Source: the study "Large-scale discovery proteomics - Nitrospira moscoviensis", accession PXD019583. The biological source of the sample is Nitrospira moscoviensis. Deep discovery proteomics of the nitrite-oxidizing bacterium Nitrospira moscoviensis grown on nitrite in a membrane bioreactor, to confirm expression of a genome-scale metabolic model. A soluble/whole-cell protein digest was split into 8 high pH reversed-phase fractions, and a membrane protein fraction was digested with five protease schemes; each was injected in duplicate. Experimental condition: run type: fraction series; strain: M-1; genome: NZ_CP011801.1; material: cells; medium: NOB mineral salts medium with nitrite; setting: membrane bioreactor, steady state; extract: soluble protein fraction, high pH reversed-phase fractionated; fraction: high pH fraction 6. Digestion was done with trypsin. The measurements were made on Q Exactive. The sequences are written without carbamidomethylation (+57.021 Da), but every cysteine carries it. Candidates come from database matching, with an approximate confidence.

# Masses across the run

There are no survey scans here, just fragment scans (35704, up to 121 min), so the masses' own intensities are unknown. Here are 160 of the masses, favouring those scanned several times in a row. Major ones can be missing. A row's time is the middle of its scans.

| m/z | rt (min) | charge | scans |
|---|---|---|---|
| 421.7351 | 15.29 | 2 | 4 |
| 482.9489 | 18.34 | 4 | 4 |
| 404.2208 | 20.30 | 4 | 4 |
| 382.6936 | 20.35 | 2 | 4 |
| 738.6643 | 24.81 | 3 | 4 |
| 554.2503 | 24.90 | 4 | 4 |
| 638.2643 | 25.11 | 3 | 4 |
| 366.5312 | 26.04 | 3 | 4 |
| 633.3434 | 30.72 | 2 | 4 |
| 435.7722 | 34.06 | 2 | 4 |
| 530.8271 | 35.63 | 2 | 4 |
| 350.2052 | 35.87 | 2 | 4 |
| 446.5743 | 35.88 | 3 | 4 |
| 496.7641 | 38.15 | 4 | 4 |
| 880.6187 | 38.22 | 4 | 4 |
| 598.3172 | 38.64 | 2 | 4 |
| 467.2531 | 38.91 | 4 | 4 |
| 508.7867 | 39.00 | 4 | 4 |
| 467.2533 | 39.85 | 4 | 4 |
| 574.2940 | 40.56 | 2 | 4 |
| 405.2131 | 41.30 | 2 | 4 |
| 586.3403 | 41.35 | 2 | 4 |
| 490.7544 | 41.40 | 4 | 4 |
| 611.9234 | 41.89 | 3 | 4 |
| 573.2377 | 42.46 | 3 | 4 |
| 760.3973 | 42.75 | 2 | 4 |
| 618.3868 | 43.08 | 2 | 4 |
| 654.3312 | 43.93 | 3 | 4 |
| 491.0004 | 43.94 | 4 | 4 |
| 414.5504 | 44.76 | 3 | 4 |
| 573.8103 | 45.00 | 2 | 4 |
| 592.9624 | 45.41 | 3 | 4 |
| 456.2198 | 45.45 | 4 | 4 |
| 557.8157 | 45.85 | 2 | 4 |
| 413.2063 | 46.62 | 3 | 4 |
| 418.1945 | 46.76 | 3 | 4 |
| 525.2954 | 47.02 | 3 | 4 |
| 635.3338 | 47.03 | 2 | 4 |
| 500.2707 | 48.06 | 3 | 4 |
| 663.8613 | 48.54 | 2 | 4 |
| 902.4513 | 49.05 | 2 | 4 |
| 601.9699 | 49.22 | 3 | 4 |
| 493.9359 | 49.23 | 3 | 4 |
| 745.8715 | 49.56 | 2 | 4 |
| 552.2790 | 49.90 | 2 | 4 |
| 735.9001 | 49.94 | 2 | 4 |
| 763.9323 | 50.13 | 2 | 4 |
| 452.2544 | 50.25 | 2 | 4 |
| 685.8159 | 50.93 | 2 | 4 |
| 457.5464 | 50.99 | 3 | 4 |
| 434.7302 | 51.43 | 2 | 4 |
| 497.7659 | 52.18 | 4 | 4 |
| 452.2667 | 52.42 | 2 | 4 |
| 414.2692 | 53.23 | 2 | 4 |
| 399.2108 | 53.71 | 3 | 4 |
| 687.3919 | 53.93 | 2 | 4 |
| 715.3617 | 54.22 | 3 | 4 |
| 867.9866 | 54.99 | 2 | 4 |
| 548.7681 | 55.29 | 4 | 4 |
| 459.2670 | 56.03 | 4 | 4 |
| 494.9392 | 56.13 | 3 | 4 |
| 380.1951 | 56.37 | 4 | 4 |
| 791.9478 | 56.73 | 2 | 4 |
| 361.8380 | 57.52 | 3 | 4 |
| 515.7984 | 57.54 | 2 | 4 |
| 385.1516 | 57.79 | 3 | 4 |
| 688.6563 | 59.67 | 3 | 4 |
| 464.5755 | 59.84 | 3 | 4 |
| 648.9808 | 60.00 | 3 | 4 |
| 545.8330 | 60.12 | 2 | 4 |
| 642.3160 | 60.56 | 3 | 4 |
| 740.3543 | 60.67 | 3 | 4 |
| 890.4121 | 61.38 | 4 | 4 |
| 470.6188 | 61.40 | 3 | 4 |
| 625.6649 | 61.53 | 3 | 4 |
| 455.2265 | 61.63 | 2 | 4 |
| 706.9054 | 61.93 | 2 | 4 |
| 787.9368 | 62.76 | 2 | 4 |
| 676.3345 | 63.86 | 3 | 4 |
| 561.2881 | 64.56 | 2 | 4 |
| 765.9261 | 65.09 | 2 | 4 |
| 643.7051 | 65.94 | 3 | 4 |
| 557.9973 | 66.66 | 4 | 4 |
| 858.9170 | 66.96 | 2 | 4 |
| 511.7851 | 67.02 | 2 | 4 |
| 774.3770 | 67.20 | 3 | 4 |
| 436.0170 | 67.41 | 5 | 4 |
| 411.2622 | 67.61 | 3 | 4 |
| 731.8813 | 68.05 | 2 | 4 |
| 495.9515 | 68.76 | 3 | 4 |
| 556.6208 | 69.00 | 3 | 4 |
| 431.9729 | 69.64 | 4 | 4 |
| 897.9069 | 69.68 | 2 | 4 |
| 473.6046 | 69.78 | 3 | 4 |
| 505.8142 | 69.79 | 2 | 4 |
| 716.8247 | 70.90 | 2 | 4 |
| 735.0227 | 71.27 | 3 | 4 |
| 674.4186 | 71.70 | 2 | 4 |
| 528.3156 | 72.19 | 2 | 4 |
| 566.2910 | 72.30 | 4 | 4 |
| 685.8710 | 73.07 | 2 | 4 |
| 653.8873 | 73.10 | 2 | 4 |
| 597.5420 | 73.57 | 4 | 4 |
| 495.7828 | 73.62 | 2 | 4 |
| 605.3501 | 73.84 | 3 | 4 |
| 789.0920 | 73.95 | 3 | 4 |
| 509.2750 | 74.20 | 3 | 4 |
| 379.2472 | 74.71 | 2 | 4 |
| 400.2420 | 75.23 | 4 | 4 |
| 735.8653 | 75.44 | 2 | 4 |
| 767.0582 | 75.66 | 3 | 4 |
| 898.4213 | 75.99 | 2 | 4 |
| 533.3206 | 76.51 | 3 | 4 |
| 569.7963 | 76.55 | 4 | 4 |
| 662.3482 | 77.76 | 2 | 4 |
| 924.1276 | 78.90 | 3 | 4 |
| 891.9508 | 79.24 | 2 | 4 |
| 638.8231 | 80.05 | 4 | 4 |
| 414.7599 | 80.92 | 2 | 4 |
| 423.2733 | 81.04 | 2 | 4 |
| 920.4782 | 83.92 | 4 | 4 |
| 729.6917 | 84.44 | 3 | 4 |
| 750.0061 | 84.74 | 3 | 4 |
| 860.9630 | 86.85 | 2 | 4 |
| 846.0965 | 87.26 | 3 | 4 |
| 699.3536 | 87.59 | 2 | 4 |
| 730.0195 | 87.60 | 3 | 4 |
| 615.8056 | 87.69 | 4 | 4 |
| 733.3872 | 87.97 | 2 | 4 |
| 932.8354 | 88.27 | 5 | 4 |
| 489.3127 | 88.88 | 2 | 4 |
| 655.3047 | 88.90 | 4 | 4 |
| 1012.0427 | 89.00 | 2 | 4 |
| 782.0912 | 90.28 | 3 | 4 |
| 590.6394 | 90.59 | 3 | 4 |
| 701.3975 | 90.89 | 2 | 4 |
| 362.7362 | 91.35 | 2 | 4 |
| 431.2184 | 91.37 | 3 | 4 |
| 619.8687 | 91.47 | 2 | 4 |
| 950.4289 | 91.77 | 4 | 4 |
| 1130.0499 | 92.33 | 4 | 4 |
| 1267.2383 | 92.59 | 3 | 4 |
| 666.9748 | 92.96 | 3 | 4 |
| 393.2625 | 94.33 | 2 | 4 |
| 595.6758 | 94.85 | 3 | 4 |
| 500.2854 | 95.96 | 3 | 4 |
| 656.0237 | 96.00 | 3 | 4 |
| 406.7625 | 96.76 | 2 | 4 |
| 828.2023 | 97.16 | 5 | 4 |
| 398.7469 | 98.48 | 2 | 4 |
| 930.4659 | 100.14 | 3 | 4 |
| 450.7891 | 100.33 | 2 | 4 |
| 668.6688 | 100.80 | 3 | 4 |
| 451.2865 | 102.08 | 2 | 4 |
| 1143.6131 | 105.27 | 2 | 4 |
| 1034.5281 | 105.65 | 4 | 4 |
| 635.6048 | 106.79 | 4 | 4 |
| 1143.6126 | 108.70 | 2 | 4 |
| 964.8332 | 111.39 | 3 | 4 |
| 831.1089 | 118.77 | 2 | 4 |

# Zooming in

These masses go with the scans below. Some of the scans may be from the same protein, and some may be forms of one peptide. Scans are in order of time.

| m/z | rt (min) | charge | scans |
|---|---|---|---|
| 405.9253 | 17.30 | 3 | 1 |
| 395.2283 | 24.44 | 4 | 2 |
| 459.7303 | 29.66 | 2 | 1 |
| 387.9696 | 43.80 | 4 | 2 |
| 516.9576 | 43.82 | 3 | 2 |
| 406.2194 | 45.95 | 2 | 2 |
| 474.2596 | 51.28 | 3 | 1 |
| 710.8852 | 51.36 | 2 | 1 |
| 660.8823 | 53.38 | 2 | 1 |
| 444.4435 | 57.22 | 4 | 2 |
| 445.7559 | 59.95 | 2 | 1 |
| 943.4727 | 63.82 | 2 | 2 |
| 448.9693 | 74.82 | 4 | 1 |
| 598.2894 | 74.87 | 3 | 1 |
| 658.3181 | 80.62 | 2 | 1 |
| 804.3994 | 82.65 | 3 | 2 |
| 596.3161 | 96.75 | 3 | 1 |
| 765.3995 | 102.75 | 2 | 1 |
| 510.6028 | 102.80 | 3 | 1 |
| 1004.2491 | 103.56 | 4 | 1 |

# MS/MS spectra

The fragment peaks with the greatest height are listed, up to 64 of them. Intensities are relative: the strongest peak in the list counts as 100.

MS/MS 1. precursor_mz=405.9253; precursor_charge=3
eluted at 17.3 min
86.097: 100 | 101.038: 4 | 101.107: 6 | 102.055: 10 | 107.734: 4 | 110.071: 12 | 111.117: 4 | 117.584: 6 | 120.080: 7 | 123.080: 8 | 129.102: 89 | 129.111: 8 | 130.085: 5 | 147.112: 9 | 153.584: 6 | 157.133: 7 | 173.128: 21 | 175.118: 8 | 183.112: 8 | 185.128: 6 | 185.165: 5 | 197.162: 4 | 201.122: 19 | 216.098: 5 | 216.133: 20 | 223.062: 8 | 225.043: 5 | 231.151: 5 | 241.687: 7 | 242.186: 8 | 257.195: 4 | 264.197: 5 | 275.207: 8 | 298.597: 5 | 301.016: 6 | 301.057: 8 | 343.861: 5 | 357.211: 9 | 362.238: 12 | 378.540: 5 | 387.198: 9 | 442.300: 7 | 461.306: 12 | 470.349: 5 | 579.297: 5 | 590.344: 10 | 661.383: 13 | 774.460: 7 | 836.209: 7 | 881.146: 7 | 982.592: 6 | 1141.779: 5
Interpretation: IKTVIAEVSKK
Conf.: very strong, 99%
Ions assigned: 86.097 = immonium L/I, 101.107 = immonium K, 102.055 = immonium E, 129.102 = y1-H2O, 130.085 = y1-NH3, 147.112 = y1, 242.186 = b2, 257.195 = y2-H2O, 275.207 = y2, 362.238 = y3, 442.300 = b4, 461.306 = y4, 590.344 = y5, 661.383 = y6

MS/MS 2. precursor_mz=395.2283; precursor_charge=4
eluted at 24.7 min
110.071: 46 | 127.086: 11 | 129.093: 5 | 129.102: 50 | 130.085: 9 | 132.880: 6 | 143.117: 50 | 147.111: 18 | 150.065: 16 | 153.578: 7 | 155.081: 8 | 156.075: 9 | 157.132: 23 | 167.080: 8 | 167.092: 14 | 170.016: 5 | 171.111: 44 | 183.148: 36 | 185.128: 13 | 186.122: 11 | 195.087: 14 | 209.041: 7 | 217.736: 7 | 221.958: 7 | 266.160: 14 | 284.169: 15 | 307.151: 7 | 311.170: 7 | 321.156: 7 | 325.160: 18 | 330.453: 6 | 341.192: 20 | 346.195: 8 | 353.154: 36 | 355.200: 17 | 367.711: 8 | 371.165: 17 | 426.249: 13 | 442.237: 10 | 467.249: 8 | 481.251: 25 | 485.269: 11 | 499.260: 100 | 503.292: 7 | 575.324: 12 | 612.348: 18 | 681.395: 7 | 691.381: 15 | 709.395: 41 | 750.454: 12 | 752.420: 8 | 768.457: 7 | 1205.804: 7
Interpretation: VALKGPTTTPIGTGHK
Conf.: very strong, 99%
Ions assigned: 110.071 = immonium H, 127.086 = int GP-CO, 129.102 = y1-H2O, 130.085 = y1-NH3, 143.117 = a2, 147.111 = y1, 155.081 = int GP, 157.132 = int AL-CO, 167.092 = y5+++, 171.111 = b2, 185.128 = int AL, 186.122 = int KG, 195.087 = int GH, 266.160 = y2-H2O, 284.169 = y2, 341.192 = y3, 346.195 = y7-H2O++, 353.154 = int GTGH, 355.200 = y7++, 426.249 = b9-H2O++, 442.237 = y4, 481.251 = y5-H2O, 499.260 = y5, 612.348 = y6, 691.381 = y7-H2O, 709.395 = y7, 750.454 = b8-H2O, 768.457 = b8

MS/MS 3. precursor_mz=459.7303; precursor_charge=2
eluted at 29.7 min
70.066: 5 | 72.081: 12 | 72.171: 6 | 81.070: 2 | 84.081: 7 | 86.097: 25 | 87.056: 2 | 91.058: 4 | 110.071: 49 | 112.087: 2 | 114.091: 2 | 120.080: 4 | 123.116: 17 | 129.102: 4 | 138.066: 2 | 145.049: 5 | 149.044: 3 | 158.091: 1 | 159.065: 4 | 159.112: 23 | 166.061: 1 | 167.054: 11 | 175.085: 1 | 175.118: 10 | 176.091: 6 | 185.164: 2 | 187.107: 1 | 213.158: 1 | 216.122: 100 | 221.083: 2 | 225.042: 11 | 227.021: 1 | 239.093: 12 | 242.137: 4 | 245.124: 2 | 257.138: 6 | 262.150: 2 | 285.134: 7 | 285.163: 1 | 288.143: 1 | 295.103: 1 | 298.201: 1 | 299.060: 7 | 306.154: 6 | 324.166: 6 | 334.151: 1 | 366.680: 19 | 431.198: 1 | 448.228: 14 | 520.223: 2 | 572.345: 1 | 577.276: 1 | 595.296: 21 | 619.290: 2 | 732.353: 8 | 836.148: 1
Interpretation: SVHFWSR
Conf.: very strong, 99%
Ions assigned: 72.081 = immonium V, 110.071 = immonium H, 112.087 = immonium R-NH3, 120.080 = immonium F, 158.091 = y1-NH3, 159.112 = a2, 175.118 = y1, 187.107 = b2, 245.124 = y2-NH3, 262.150 = y2, 306.154 = b3-H2O, 324.166 = b3, 366.680 = y5++, 431.198 = y3-NH3, 448.228 = y3, 595.296 = y4, 732.353 = y5

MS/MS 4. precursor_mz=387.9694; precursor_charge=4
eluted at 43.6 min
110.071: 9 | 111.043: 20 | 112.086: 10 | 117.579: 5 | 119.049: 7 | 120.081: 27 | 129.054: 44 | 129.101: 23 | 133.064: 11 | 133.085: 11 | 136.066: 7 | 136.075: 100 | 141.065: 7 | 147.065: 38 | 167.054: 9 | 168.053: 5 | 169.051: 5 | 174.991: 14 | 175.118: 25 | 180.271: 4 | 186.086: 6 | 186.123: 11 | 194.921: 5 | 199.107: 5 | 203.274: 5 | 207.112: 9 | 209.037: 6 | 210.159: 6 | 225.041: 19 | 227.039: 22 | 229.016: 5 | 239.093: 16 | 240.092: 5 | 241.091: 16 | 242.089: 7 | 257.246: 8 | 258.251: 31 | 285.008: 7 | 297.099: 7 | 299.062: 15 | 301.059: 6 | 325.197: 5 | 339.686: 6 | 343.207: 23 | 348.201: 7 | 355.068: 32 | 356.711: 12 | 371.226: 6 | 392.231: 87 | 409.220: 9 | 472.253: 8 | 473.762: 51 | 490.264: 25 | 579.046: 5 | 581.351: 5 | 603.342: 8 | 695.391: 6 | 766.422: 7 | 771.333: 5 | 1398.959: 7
Interpretation: KVFDLYANVRPAR
Conf.: very strong, 99%
Ions assigned: 112.086 = immonium R-NH3, 120.081 = immonium F, 136.075 = immonium Y, 175.118 = y1, 186.086 = int AN, 210.159 = b2-H2O, 325.197 = y3-H2O, 343.207 = y3, 348.201 = y6-NH3++, 356.711 = y6++, 392.231 = y7++, 472.253 = b4-H2O, 473.762 = y8++, 490.264 = b4, 581.351 = y5-NH3, 603.342 = b5, 695.391 = y6-NH3

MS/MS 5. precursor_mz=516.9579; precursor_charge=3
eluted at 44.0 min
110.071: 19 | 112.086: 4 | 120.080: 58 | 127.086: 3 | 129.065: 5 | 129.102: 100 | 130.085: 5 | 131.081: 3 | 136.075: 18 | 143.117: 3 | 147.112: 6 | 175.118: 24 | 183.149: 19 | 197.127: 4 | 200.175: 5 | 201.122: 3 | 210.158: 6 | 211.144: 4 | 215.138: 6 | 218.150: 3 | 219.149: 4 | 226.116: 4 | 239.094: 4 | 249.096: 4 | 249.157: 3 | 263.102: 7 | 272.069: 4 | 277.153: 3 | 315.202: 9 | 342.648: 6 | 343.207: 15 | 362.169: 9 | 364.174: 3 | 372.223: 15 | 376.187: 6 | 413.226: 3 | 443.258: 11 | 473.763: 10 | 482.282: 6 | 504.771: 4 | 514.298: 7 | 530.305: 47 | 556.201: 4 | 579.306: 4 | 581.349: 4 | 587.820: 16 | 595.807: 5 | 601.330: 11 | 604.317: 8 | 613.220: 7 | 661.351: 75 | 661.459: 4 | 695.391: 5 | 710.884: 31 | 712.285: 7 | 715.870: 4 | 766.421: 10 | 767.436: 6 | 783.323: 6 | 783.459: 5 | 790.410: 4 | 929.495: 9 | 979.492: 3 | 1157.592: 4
Same neutral mass as scan 4, at another charge and at about the same time. Recurring here: that scan's y1, y3 and y8++.
Interpretation: KVFDLYANVRPAR
Conf.: very strong, 99%
Ions assigned: 112.086 = immonium R-NH3, 120.080 = immonium F, 136.075 = immonium Y, 175.118 = y1, 200.175 = a2, 210.158 = b2-H2O, 211.144 = b2-NH3, 249.157 = int LY-CO, 263.102 = int FD, 277.153 = int LY, 343.207 = y3, 362.169 = int VFD, 376.187 = int FDL, 473.763 = y8++, 482.282 = y4-NH3, 530.305 = y9++, 579.306 = y10-NH3++, 581.349 = y5-NH3, 587.820 = y10++, 661.351 = y11++, 695.391 = y6-NH3, 710.884 = y12++, 783.459 = y7, 929.495 = y8-NH3, 1157.592 = y10-NH3

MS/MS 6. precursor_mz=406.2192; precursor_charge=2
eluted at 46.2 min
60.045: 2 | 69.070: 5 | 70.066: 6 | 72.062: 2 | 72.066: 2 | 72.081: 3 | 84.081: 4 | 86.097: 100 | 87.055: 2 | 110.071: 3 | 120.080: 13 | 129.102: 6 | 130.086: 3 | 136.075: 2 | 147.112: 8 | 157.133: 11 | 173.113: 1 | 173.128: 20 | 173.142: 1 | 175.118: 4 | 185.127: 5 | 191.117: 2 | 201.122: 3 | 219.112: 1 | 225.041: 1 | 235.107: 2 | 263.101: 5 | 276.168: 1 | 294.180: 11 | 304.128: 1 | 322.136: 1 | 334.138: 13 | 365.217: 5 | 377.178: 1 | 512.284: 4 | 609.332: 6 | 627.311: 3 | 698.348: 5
Interpretation: IADFAFK
Conf.: very strong, 99%
Ions assigned: 84.081 = immonium K-NH3, 86.097 = immonium L/I, 120.080 = immonium F, 129.102 = y1-H2O, 130.086 = y1-NH3, 147.112 = y1, 157.133 = a2, 185.127 = b2, 191.117 = int FA-CO, 219.112 = int FA, 235.107 = int DF-CO, 263.101 = int DF, 276.168 = y2-H2O, 294.180 = y2, 334.138 = int ADF, 365.217 = y3, 512.284 = y4, 627.311 = y5, 698.348 = y6

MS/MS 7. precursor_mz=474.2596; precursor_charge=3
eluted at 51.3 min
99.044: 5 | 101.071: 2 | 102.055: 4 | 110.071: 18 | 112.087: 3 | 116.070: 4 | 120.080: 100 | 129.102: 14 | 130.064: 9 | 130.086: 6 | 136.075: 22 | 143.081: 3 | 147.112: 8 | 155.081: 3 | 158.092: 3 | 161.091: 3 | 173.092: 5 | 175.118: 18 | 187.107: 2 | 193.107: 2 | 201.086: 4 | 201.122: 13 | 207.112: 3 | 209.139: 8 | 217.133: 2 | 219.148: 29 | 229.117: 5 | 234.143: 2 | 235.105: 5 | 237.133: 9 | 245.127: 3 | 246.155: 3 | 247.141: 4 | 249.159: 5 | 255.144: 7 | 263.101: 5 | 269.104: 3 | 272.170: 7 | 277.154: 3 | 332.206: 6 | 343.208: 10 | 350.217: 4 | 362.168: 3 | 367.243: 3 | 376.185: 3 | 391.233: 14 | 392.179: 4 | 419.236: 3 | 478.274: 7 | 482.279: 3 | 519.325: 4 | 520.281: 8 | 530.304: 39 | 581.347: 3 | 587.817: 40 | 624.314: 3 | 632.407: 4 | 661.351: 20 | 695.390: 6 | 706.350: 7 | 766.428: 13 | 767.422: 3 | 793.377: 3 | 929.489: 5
Compared with scan 4, the neutral mass is about 128.09 Da lighter. The peaks in common include scan 4's y1 and y3. Moved by the same mass: that scan's b4 to 362.168 (b3 here).
Interpretation: VFDLYANVRPAR
Conf.: very strong, 99%
Ions assigned: 112.087 = immonium R-NH3, 120.080 = immonium F, 136.075 = immonium Y, 158.092 = y1-NH3, 175.118 = y1, 201.122 = int DL-CO, 207.112 = int YA-CO, 219.148 = a2, 229.117 = int DL, 235.105 = int YA, 246.155 = y2, 247.141 = b2, 249.159 = int LY-CO, 263.101 = int FD, 277.154 = int LY, 343.208 = y3, 362.168 = b3, 376.185 = int FDL, 392.179 = int DLY, 482.279 = y4-NH3, 530.304 = y9++, 581.347 = y5-NH3, 587.817 = y10++, 661.351 = y11++, 695.390 = y6-NH3, 766.428 = y7-NH3, 929.489 = y8-NH3
Probably co-isolated: HVLQFSGETFPR, charge 3, m/z 473.24; its peaks: 237.133 = b2, 272.170 = y2, 350.217 = b3, 419.236 = y3, 478.274 = b4, 706.350 = y6, 793.377 = y7

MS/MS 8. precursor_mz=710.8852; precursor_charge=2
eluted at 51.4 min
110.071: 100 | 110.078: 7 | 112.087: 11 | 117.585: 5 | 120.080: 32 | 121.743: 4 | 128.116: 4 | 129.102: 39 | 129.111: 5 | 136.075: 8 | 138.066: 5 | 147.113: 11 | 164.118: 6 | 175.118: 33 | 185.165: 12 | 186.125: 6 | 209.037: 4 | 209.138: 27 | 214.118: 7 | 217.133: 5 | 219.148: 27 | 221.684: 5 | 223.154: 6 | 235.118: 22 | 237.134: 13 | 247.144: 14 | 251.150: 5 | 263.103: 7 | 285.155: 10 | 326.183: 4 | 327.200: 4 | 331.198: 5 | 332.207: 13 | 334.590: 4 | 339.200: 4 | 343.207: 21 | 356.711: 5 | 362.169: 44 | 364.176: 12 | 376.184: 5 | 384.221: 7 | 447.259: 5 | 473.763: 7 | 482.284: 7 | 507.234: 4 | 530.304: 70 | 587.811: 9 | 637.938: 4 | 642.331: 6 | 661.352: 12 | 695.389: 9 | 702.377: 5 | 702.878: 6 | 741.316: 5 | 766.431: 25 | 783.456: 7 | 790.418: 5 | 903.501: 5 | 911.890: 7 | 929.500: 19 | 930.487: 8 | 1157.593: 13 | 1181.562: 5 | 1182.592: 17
The same neutral mass as scan 7, in a different charge state and at about the same time. Shared peaks include that scan's b2, b3, y1, y3, y9++, y10++ and y11++.
Interpretation: VFDLYANVRPAR
Conf.: very strong, 99%
Ions assigned: 112.087 = immonium R-NH3, 120.080 = immonium F, 136.075 = immonium Y, 175.118 = y1, 186.125 = int NV-CO, 214.118 = int NV, 219.148 = a2, 247.144 = b2, 263.103 = int FD, 285.155 = int ANV, 326.183 = y3-NH3, 343.207 = y3, 356.711 = y6++, 362.169 = b3, 376.184 = int FDL, 473.763 = y8++, 482.284 = y4-NH3, 530.304 = y9++, 587.811 = y10++, 661.352 = y11++, 695.389 = y6-NH3, 702.377 = p-NH3++, 702.878 = p-NH3++ M+1, 766.431 = y7-NH3, 783.456 = y7, 929.500 = y8-NH3, 1157.593 = b10-H2O

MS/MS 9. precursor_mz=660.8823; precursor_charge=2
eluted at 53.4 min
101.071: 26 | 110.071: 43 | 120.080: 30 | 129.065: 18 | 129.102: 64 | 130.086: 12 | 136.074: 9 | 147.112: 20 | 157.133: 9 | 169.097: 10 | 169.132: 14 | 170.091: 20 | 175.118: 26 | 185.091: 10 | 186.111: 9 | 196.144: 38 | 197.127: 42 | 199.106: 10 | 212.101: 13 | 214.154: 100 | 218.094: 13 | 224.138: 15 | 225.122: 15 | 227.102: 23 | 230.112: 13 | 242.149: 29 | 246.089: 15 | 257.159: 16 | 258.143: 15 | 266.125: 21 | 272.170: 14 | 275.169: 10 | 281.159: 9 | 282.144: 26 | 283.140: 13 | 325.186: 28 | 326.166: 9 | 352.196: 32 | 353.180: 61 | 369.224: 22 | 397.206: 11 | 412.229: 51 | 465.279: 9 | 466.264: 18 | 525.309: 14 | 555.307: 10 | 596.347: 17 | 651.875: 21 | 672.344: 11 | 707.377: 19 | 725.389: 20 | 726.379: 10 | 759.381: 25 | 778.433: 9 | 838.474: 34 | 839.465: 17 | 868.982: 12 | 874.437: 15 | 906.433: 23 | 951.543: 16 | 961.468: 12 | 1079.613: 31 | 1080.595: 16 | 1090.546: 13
Interpretation: QIGALLEAIHQK
Conf.: very strong, 99%
Ions assigned: 101.071 = a1, 110.071 = immonium H, 129.065 = int GA, 129.102 = y1-H2O, 130.086 = y1-NH3, 147.112 = y1, 214.154 = a2, 224.138 = b2-H2O, 225.122 = b2-NH3, 242.149 = b2, 257.159 = y2-H2O, 258.143 = y2-NH3, 266.125 = int HQ, 275.169 = y2, 281.159 = b3-H2O, 282.144 = b3-NH3, 352.196 = b4-H2O, 353.180 = b4-NH3, 412.229 = y3, 465.279 = b5-H2O, 466.264 = b5-NH3, 525.309 = y4, 596.347 = y5, 651.875 = p-H2O++, 707.377 = y6-H2O, 725.389 = y6, 778.433 = b8-H2O, 838.474 = y7, 1079.613 = y10

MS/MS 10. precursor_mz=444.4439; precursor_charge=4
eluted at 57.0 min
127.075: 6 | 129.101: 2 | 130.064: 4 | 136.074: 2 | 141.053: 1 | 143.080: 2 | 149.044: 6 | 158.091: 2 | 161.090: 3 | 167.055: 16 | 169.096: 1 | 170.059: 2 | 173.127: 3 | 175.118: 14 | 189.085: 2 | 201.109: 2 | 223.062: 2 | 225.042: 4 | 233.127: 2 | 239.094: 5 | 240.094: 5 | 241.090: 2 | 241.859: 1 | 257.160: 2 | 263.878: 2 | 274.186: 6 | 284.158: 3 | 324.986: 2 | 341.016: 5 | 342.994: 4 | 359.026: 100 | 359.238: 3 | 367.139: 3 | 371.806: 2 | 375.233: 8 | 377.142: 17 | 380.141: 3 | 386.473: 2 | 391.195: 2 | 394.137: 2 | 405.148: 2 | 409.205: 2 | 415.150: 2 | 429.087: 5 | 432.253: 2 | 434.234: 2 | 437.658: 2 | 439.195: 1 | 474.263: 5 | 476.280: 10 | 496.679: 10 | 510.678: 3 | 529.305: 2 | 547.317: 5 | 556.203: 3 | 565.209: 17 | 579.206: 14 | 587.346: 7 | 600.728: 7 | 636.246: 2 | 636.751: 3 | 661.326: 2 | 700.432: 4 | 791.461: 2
Interpretation: none found

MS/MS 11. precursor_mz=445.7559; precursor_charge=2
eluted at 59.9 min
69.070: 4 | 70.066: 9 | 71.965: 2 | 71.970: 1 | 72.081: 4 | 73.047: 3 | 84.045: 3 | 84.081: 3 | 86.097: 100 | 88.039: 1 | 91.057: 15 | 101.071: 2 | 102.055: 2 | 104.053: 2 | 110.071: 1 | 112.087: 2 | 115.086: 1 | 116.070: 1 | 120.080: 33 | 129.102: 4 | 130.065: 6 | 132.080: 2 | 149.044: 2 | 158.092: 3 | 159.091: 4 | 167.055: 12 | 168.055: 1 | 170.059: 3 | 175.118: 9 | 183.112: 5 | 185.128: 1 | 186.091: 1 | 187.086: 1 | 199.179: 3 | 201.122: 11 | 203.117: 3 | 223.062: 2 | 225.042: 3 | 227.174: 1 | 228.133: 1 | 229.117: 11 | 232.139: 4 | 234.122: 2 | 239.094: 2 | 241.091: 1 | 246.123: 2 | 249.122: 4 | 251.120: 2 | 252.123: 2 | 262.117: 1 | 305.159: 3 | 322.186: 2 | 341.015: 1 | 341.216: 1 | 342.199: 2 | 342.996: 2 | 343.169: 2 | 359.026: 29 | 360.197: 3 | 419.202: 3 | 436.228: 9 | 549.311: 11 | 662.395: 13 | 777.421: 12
Interpretation: IDIINFR
Conf.: weak, 60%
Alternatives: LDIINFR, weak, 40%
Leucine and isoleucine cannot be told apart here.
Ions assigned (top candidate): 86.097 = immonium L/I, 88.039 = immonium D, 112.087 = immonium R-NH3, 120.080 = immonium F, 158.092 = y1-NH3, 175.118 = y1, 199.179 = int II-CO, 201.122 = a2, 227.174 = int II, 228.133 = int IN, 229.117 = b2, 234.122 = int NF-CO, 262.117 = int NF, 305.159 = y2-NH3, 322.186 = y2, 341.216 = int IIN, 342.199 = b3, 419.202 = y3-NH3, 436.228 = y3, 549.311 = y4, 662.395 = y5, 777.421 = y6

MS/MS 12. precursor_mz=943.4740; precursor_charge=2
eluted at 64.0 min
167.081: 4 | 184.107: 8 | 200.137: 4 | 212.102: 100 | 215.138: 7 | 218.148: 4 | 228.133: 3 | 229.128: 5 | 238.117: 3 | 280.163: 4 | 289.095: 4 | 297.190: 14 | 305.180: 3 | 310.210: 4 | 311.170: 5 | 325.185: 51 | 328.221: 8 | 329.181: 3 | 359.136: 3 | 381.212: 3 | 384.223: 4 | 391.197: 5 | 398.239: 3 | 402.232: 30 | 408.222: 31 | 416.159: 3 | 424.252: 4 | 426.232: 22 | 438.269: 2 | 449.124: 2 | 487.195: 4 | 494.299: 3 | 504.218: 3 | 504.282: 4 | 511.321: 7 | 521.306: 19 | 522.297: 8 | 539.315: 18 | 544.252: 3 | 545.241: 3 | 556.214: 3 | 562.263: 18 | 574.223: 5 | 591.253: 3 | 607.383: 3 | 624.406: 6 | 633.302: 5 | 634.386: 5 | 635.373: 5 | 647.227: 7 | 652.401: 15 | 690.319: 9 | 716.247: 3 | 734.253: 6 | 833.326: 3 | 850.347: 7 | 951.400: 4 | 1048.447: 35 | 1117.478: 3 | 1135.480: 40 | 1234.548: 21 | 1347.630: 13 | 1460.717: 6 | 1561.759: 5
Interpretation: PNITLLVSPTCGACPSAK
Conf.: very strong, 99%
Ions assigned: 184.107 = a2, 200.137 = y2-H2O, 212.102 = b2, 215.138 = int IT, 218.148 = y2, 228.133 = int NI, 289.095 = int CGA, 297.190 = a3, 305.180 = y3, 310.210 = int ITL-H2O, 311.170 = int NIT-H2O, 325.185 = b3, 328.221 = int ITL, 329.181 = int NIT, 359.136 = int PTC, 384.223 = y4-H2O, 398.239 = a4, 402.232 = y4, 408.222 = b4-H2O, 416.159 = int PTCG, 426.232 = b4, 449.124 = int CGAC, 487.195 = int PTCGA, 511.321 = a5, 521.306 = b5-H2O, 539.315 = b5, 544.252 = y5-H2O, 545.241 = y5-NH3, 562.263 = y5, 624.406 = a6, 633.302 = y6, 634.386 = b6-H2O, 635.373 = b6-NH3, 647.227 = int PTCGAC, 652.401 = b6, 690.319 = y7, 833.326 = y8-NH3, 850.347 = y8, 951.400 = y9, 1048.447 = y10, 1117.478 = y11-H2O, 1135.480 = y11, 1234.548 = y12, 1347.630 = y13, 1460.717 = y14, 1561.759 = y15

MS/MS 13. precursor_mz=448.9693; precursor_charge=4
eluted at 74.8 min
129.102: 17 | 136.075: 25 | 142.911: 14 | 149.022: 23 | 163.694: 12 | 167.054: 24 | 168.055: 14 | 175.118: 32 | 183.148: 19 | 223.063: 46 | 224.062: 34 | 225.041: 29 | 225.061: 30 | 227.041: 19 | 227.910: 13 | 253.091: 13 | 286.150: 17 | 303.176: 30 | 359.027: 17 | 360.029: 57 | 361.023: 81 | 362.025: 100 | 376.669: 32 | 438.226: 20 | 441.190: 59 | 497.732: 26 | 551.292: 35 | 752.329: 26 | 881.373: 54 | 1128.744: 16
Interpretation: DHDRLDELFTTFQR
Conf.: very strong, 99%
Ions assigned: 175.118 = y1, 253.091 = b2, 286.150 = y2-NH3, 303.176 = y2, 376.669 = b6++, 441.190 = b7++, 497.732 = b8++, 551.292 = y4, 752.329 = b6, 881.373 = b7

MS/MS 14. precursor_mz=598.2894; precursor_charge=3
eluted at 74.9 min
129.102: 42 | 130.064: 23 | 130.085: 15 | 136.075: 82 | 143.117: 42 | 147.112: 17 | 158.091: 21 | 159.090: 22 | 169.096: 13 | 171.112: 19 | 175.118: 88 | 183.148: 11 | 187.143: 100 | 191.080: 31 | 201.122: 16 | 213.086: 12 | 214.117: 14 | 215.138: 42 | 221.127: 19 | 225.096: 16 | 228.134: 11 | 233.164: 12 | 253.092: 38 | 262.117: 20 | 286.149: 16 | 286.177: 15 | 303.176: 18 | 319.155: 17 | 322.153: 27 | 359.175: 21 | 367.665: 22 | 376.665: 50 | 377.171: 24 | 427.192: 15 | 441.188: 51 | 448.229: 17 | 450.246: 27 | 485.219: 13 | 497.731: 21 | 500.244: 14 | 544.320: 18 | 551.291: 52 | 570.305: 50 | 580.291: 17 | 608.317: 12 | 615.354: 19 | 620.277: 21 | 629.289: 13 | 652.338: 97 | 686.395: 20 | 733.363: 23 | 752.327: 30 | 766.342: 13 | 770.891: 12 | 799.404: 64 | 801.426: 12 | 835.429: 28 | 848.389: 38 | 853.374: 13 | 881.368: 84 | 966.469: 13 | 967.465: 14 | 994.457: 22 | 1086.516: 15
The same neutral mass as scan 13, in a different charge state and at about the same time. Recurring here: scan 13's b6, b6++, b7, b7++, b8++, y1, y2 and y4.
Interpretation: DHDRLDELFTTFQR
Conf.: very strong, 99%
Ions assigned: 158.091 = y1-NH3, 175.118 = y1, 225.096 = a2, 253.092 = b2, 286.149 = y2-NH3, 303.176 = y2, 319.155 = b5++, 367.665 = b6-H2O++, 376.665 = b6++, 441.188 = b7++, 450.246 = y3, 497.731 = b8++, 500.244 = int DRLD, 551.291 = y4, 620.277 = b5-NH3, 652.338 = y5, 752.327 = b6, 770.891 = y12++, 799.404 = y6, 853.374 = a7, 881.368 = b7, 994.457 = b8

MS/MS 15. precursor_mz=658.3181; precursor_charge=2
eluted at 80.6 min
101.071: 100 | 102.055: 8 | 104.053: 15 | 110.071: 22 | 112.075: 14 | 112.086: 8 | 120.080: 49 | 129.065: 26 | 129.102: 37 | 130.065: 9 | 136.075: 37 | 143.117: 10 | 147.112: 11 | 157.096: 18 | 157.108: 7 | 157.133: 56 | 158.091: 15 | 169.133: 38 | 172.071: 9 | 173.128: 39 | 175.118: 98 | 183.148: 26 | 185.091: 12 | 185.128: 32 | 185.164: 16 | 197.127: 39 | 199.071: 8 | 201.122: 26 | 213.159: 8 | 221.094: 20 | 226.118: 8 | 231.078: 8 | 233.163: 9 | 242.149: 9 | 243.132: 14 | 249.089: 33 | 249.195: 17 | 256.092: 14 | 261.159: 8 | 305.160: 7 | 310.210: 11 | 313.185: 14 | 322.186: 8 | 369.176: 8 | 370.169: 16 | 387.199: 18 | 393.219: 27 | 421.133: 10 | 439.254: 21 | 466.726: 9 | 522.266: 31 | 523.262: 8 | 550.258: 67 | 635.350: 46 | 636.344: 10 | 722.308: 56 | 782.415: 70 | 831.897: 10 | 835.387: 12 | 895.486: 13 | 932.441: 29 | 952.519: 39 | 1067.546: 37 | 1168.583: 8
Interpretation: M[Oxidation]TDGLFLEAFR
Conf.: very strong, 99%
Ions assigned: 102.055 = immonium E, 104.053 = immonium M, 112.086 = immonium R-NH3, 120.080 = immonium F, 157.108 = y1-H2O, 158.091 = y1-NH3, 175.118 = y1, 185.091 = b2-CH4SO, 221.094 = a2, 231.078 = b2-H2O, 249.089 = b2, 305.160 = y2-NH3, 322.186 = y2, 393.219 = y3, 421.133 = b4, 439.254 = y7-H2O++, 522.266 = y4, 635.350 = y5, 782.415 = y6, 895.486 = y7, 952.519 = y8, 1067.546 = y9, 1168.583 = y10

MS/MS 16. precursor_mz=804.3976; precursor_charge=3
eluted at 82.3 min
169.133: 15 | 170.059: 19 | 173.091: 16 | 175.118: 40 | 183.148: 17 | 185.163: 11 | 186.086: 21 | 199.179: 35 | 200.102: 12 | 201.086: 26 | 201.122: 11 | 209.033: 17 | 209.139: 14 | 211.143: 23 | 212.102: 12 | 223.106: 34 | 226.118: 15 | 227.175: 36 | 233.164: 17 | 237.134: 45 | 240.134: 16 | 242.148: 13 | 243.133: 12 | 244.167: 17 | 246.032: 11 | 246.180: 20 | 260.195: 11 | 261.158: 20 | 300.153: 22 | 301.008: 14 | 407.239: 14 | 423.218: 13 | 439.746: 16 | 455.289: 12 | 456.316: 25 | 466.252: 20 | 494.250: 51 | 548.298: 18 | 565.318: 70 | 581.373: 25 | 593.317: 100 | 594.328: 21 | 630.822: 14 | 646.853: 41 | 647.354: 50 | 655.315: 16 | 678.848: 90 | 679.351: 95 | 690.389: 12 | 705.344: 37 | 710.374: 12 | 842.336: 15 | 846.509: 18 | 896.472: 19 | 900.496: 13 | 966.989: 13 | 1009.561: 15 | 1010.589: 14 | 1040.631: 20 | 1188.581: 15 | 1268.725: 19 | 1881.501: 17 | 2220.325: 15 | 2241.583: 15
Interpretation: unassigned

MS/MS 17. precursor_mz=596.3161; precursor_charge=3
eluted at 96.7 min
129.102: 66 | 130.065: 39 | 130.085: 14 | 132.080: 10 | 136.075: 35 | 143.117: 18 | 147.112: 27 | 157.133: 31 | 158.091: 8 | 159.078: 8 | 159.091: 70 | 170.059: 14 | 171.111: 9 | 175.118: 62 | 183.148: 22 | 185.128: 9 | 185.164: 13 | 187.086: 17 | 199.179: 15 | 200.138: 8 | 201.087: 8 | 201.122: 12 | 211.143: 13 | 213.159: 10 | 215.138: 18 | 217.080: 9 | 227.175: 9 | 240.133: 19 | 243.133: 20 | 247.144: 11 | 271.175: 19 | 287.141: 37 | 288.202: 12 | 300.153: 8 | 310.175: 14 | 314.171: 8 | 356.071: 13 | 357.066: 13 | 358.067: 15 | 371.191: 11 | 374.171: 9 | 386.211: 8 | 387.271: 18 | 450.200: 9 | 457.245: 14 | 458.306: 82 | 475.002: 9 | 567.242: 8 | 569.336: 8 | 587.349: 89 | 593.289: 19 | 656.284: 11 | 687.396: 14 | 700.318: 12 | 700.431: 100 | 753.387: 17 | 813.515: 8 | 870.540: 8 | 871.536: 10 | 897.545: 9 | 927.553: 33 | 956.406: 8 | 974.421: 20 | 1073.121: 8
Interpretation: EKTDEAWGGILEAVLR
Conf.: very strong, 99%
Ions assigned: 143.117 = int GI-CO, 158.091 = y1-NH3, 159.091 = immonium W, 171.111 = int GI, 175.118 = y1, 185.164 = int VL-CO, 199.179 = int IL-CO, 201.087 = int EA, 213.159 = int VL, 215.138 = int LE-CO, 217.080 = int TD, 227.175 = int IL, 240.133 = b2-H2O, 243.133 = int LE, 271.175 = y2-NH3, 288.202 = y2, 300.153 = int EAV, 314.171 = int LEA, 387.271 = y3, 450.200 = b8-H2O++, 458.306 = y4, 569.336 = y5-H2O, 587.349 = y5, 656.284 = b6-H2O, 700.431 = y6, 813.515 = y7, 870.540 = y8, 927.553 = y9, 956.406 = b9-H2O, 974.421 = b9

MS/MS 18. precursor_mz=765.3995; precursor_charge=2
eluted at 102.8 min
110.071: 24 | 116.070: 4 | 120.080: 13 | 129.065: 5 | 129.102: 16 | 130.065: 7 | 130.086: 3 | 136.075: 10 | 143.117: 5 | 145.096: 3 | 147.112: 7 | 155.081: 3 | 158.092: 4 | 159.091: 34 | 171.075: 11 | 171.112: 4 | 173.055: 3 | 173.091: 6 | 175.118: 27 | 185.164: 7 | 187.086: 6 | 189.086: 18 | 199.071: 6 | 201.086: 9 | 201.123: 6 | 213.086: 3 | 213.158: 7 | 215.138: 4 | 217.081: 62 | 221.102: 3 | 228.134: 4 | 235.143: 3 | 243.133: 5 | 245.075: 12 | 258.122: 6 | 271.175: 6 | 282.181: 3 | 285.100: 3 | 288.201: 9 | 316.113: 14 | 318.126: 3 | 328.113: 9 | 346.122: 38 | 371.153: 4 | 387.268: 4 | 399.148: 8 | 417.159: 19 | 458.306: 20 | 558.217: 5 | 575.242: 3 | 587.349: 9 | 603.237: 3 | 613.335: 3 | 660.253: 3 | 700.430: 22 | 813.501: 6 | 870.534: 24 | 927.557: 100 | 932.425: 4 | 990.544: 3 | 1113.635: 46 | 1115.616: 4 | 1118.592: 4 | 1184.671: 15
Against scan 17, the neutral mass is about 257.14 Da lighter. Shared peaks include that scan's y1, y2, y3, y4, y5, y6, y8 and y9.
Interpretation: TDEAWGGILEAVLR
Conf.: very strong, 99%
Ions assigned: 143.117 = int GI-CO, 158.092 = y1-NH3, 159.091 = immonium W, 171.112 = int GI, 173.091 = int EA-CO, 175.118 = y1, 185.164 = int VL-CO, 189.086 = a2, 199.071 = b2-H2O, 201.086 = int EA, 213.158 = int VL, 215.138 = int LE-CO, 217.081 = b2, 228.134 = int GGI, 243.133 = int LE, 245.075 = int DE, 258.122 = int AW, 271.175 = y2-NH3, 288.201 = y2, 316.113 = int DEA, 318.126 = a3, 328.113 = b3-H2O, 346.122 = b3, 387.268 = y3, 399.148 = b4-H2O, 417.159 = b4, 458.306 = y4, 575.242 = a5, 587.349 = y5, 603.237 = b5, 660.253 = b6, 700.430 = y6, 870.534 = y8, 927.557 = y9, 1113.635 = y10, 1184.671 = y11

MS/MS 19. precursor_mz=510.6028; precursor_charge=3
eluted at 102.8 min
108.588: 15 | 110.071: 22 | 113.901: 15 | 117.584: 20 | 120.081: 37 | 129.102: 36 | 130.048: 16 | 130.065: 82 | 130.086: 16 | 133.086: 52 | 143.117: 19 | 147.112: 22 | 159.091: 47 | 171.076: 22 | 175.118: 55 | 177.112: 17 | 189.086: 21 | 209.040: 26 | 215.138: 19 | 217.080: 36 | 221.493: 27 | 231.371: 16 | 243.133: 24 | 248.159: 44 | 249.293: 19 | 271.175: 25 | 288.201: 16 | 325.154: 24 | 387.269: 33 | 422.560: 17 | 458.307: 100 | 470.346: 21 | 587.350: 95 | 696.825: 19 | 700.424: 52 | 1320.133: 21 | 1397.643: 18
The same neutral mass as scan 18, in a different charge state and at about the same time. Shared peaks include that scan's b2, y1, y2, y3, y4, y5 and y6.
Interpretation: TDEAWGGILEAVLR
Conf.: very strong, 99%
Ions assigned: 159.091 = immonium W, 175.118 = y1, 189.086 = a2, 215.138 = int LE-CO, 217.080 = b2, 243.133 = int LE, 271.175 = y2-NH3, 288.201 = y2, 387.269 = y3, 458.307 = y4, 587.350 = y5, 700.424 = y6

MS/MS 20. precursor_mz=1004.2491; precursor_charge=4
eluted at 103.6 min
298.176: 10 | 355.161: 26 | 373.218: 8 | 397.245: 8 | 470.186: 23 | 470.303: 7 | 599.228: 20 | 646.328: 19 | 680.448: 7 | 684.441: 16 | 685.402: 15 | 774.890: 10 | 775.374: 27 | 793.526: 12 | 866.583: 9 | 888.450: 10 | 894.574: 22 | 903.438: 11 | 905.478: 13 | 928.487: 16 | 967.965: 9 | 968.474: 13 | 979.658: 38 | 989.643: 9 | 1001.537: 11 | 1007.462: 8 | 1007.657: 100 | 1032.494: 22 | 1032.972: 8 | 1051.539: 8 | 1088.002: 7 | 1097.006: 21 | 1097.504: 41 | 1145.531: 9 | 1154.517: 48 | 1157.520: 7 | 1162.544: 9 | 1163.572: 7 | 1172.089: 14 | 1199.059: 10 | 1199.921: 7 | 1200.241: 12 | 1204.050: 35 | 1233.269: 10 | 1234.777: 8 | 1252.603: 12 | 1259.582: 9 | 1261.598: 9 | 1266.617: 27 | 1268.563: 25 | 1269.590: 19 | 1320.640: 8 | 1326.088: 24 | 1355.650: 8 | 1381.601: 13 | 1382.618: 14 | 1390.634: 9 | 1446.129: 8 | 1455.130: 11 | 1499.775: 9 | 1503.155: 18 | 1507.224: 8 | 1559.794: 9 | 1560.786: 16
Interpretation: TLTVLRPIIPEQDEVDEEEQEFERDLIESWTPR isolated at M+2
Conf.: very strong, 98%
Ions assigned: 298.176 = b3-H2O, 355.161 = int PEQ, 373.218 = y3, 397.245 = b4-H2O, 470.186 = int PEQD, 470.303 = int TVLR, 599.228 = int PEQDE, 646.328 = y5, 684.441 = b6, 774.890 = y12++, 775.374 = y6, 866.583 = a8, 888.450 = y7, 894.574 = b8, 903.438 = y14++, 967.965 = y15++, 968.474 = y15++ M+1, 979.658 = a9, 989.643 = b9-H2O, 1001.537 = y8, 1007.657 = b9, 1032.494 = y16++, 1088.002 = y17-H2O++, 1097.006 = y17++, 1097.504 = y17++ M+1, 1154.517 = y18++, 1199.921 = y29+++, 1204.050 = y19++, 1259.582 = y20-H2O++, 1266.617 = y31+++, 1268.563 = y20++, 1326.088 = y21++, 1381.601 = y22-NH3++, 1446.129 = y23-NH3++, 1503.155 = y24++

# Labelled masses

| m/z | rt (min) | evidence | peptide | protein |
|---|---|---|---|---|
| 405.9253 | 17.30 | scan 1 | IKTVIAEVSKK | rpmC |
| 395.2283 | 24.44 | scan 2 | VALKGPTTTPIGTGHK | IDH |
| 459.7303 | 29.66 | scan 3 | SVHFWSR | hisI |
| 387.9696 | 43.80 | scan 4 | KVFDLYANVRPAR | IDH |
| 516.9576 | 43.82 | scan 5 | KVFDLYANVRPAR | IDH |
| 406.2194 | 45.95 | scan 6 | IADFAFK | IDH |
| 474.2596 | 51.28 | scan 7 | VFDLYANVRPAR | IDH |
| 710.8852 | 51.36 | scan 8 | VFDLYANVRPAR | IDH |
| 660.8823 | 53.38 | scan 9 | QIGALLEAIHQK | Hemerythrin-like domain-containing protein (A0A0K2GHI6) |
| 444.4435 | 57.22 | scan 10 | unknown | - |
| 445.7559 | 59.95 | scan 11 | IDIINFR (I or L uncertain) | IDH |
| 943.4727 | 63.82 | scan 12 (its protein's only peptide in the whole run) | PNITLLVSPTCGACPSAK | Putative Thioredoxin (A0A0K2GDI8) (rests on one peptide) |
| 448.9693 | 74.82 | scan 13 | DHDRLDELFTTFQR | Hemerythrin-like domain-containing protein (A0A0K2GHI6) |
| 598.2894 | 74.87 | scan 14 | DHDRLDELFTTFQR | Hemerythrin-like domain-containing protein (A0A0K2GHI6) |
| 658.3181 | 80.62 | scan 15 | M[Oxidation]TDGLFLEAFR | IDH |
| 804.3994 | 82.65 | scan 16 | unknown | - |
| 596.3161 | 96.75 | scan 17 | EKTDEAWGGILEAVLR | hisI |
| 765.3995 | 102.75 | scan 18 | TDEAWGGILEAVLR | hisI |
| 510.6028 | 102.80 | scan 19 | TDEAWGGILEAVLR | hisI |
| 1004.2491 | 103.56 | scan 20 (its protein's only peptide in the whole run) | TLTVLRPIIPEQDEVDEEEQEFERDLIESWTPR isolated at M+2 | Uncharacterized protein (A0A0K2GES0) (rests on one peptide) |

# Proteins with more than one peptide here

- Scans 2, 4, 5, 6, 7, 8, 11 and 15: 6 peptides of Isocitrate dehydrogenase [NAD] catalytic subunit 5, mitochondrial (IDH, A0A0K2GFJ5). These scans cover residues 65-80, 88-100, 112-118, 151-157 and 178-188 of its 337 residues.
- Scans 3, 17, 18 and 19: 3 peptides of Histidine biosynthesis bifunctional protein HisIE (hisI, A0A0K2G8U1). These scans cover residues 48-54 and 116-131 of its 230 residues.
- Scans 9, 13 and 14: 2 peptides of Hemerythrin-like domain-containing protein (NITMOv2_3944, A0A0K2GHI6). These scans cover residues 14-27 and 83-94 of its 161 residues.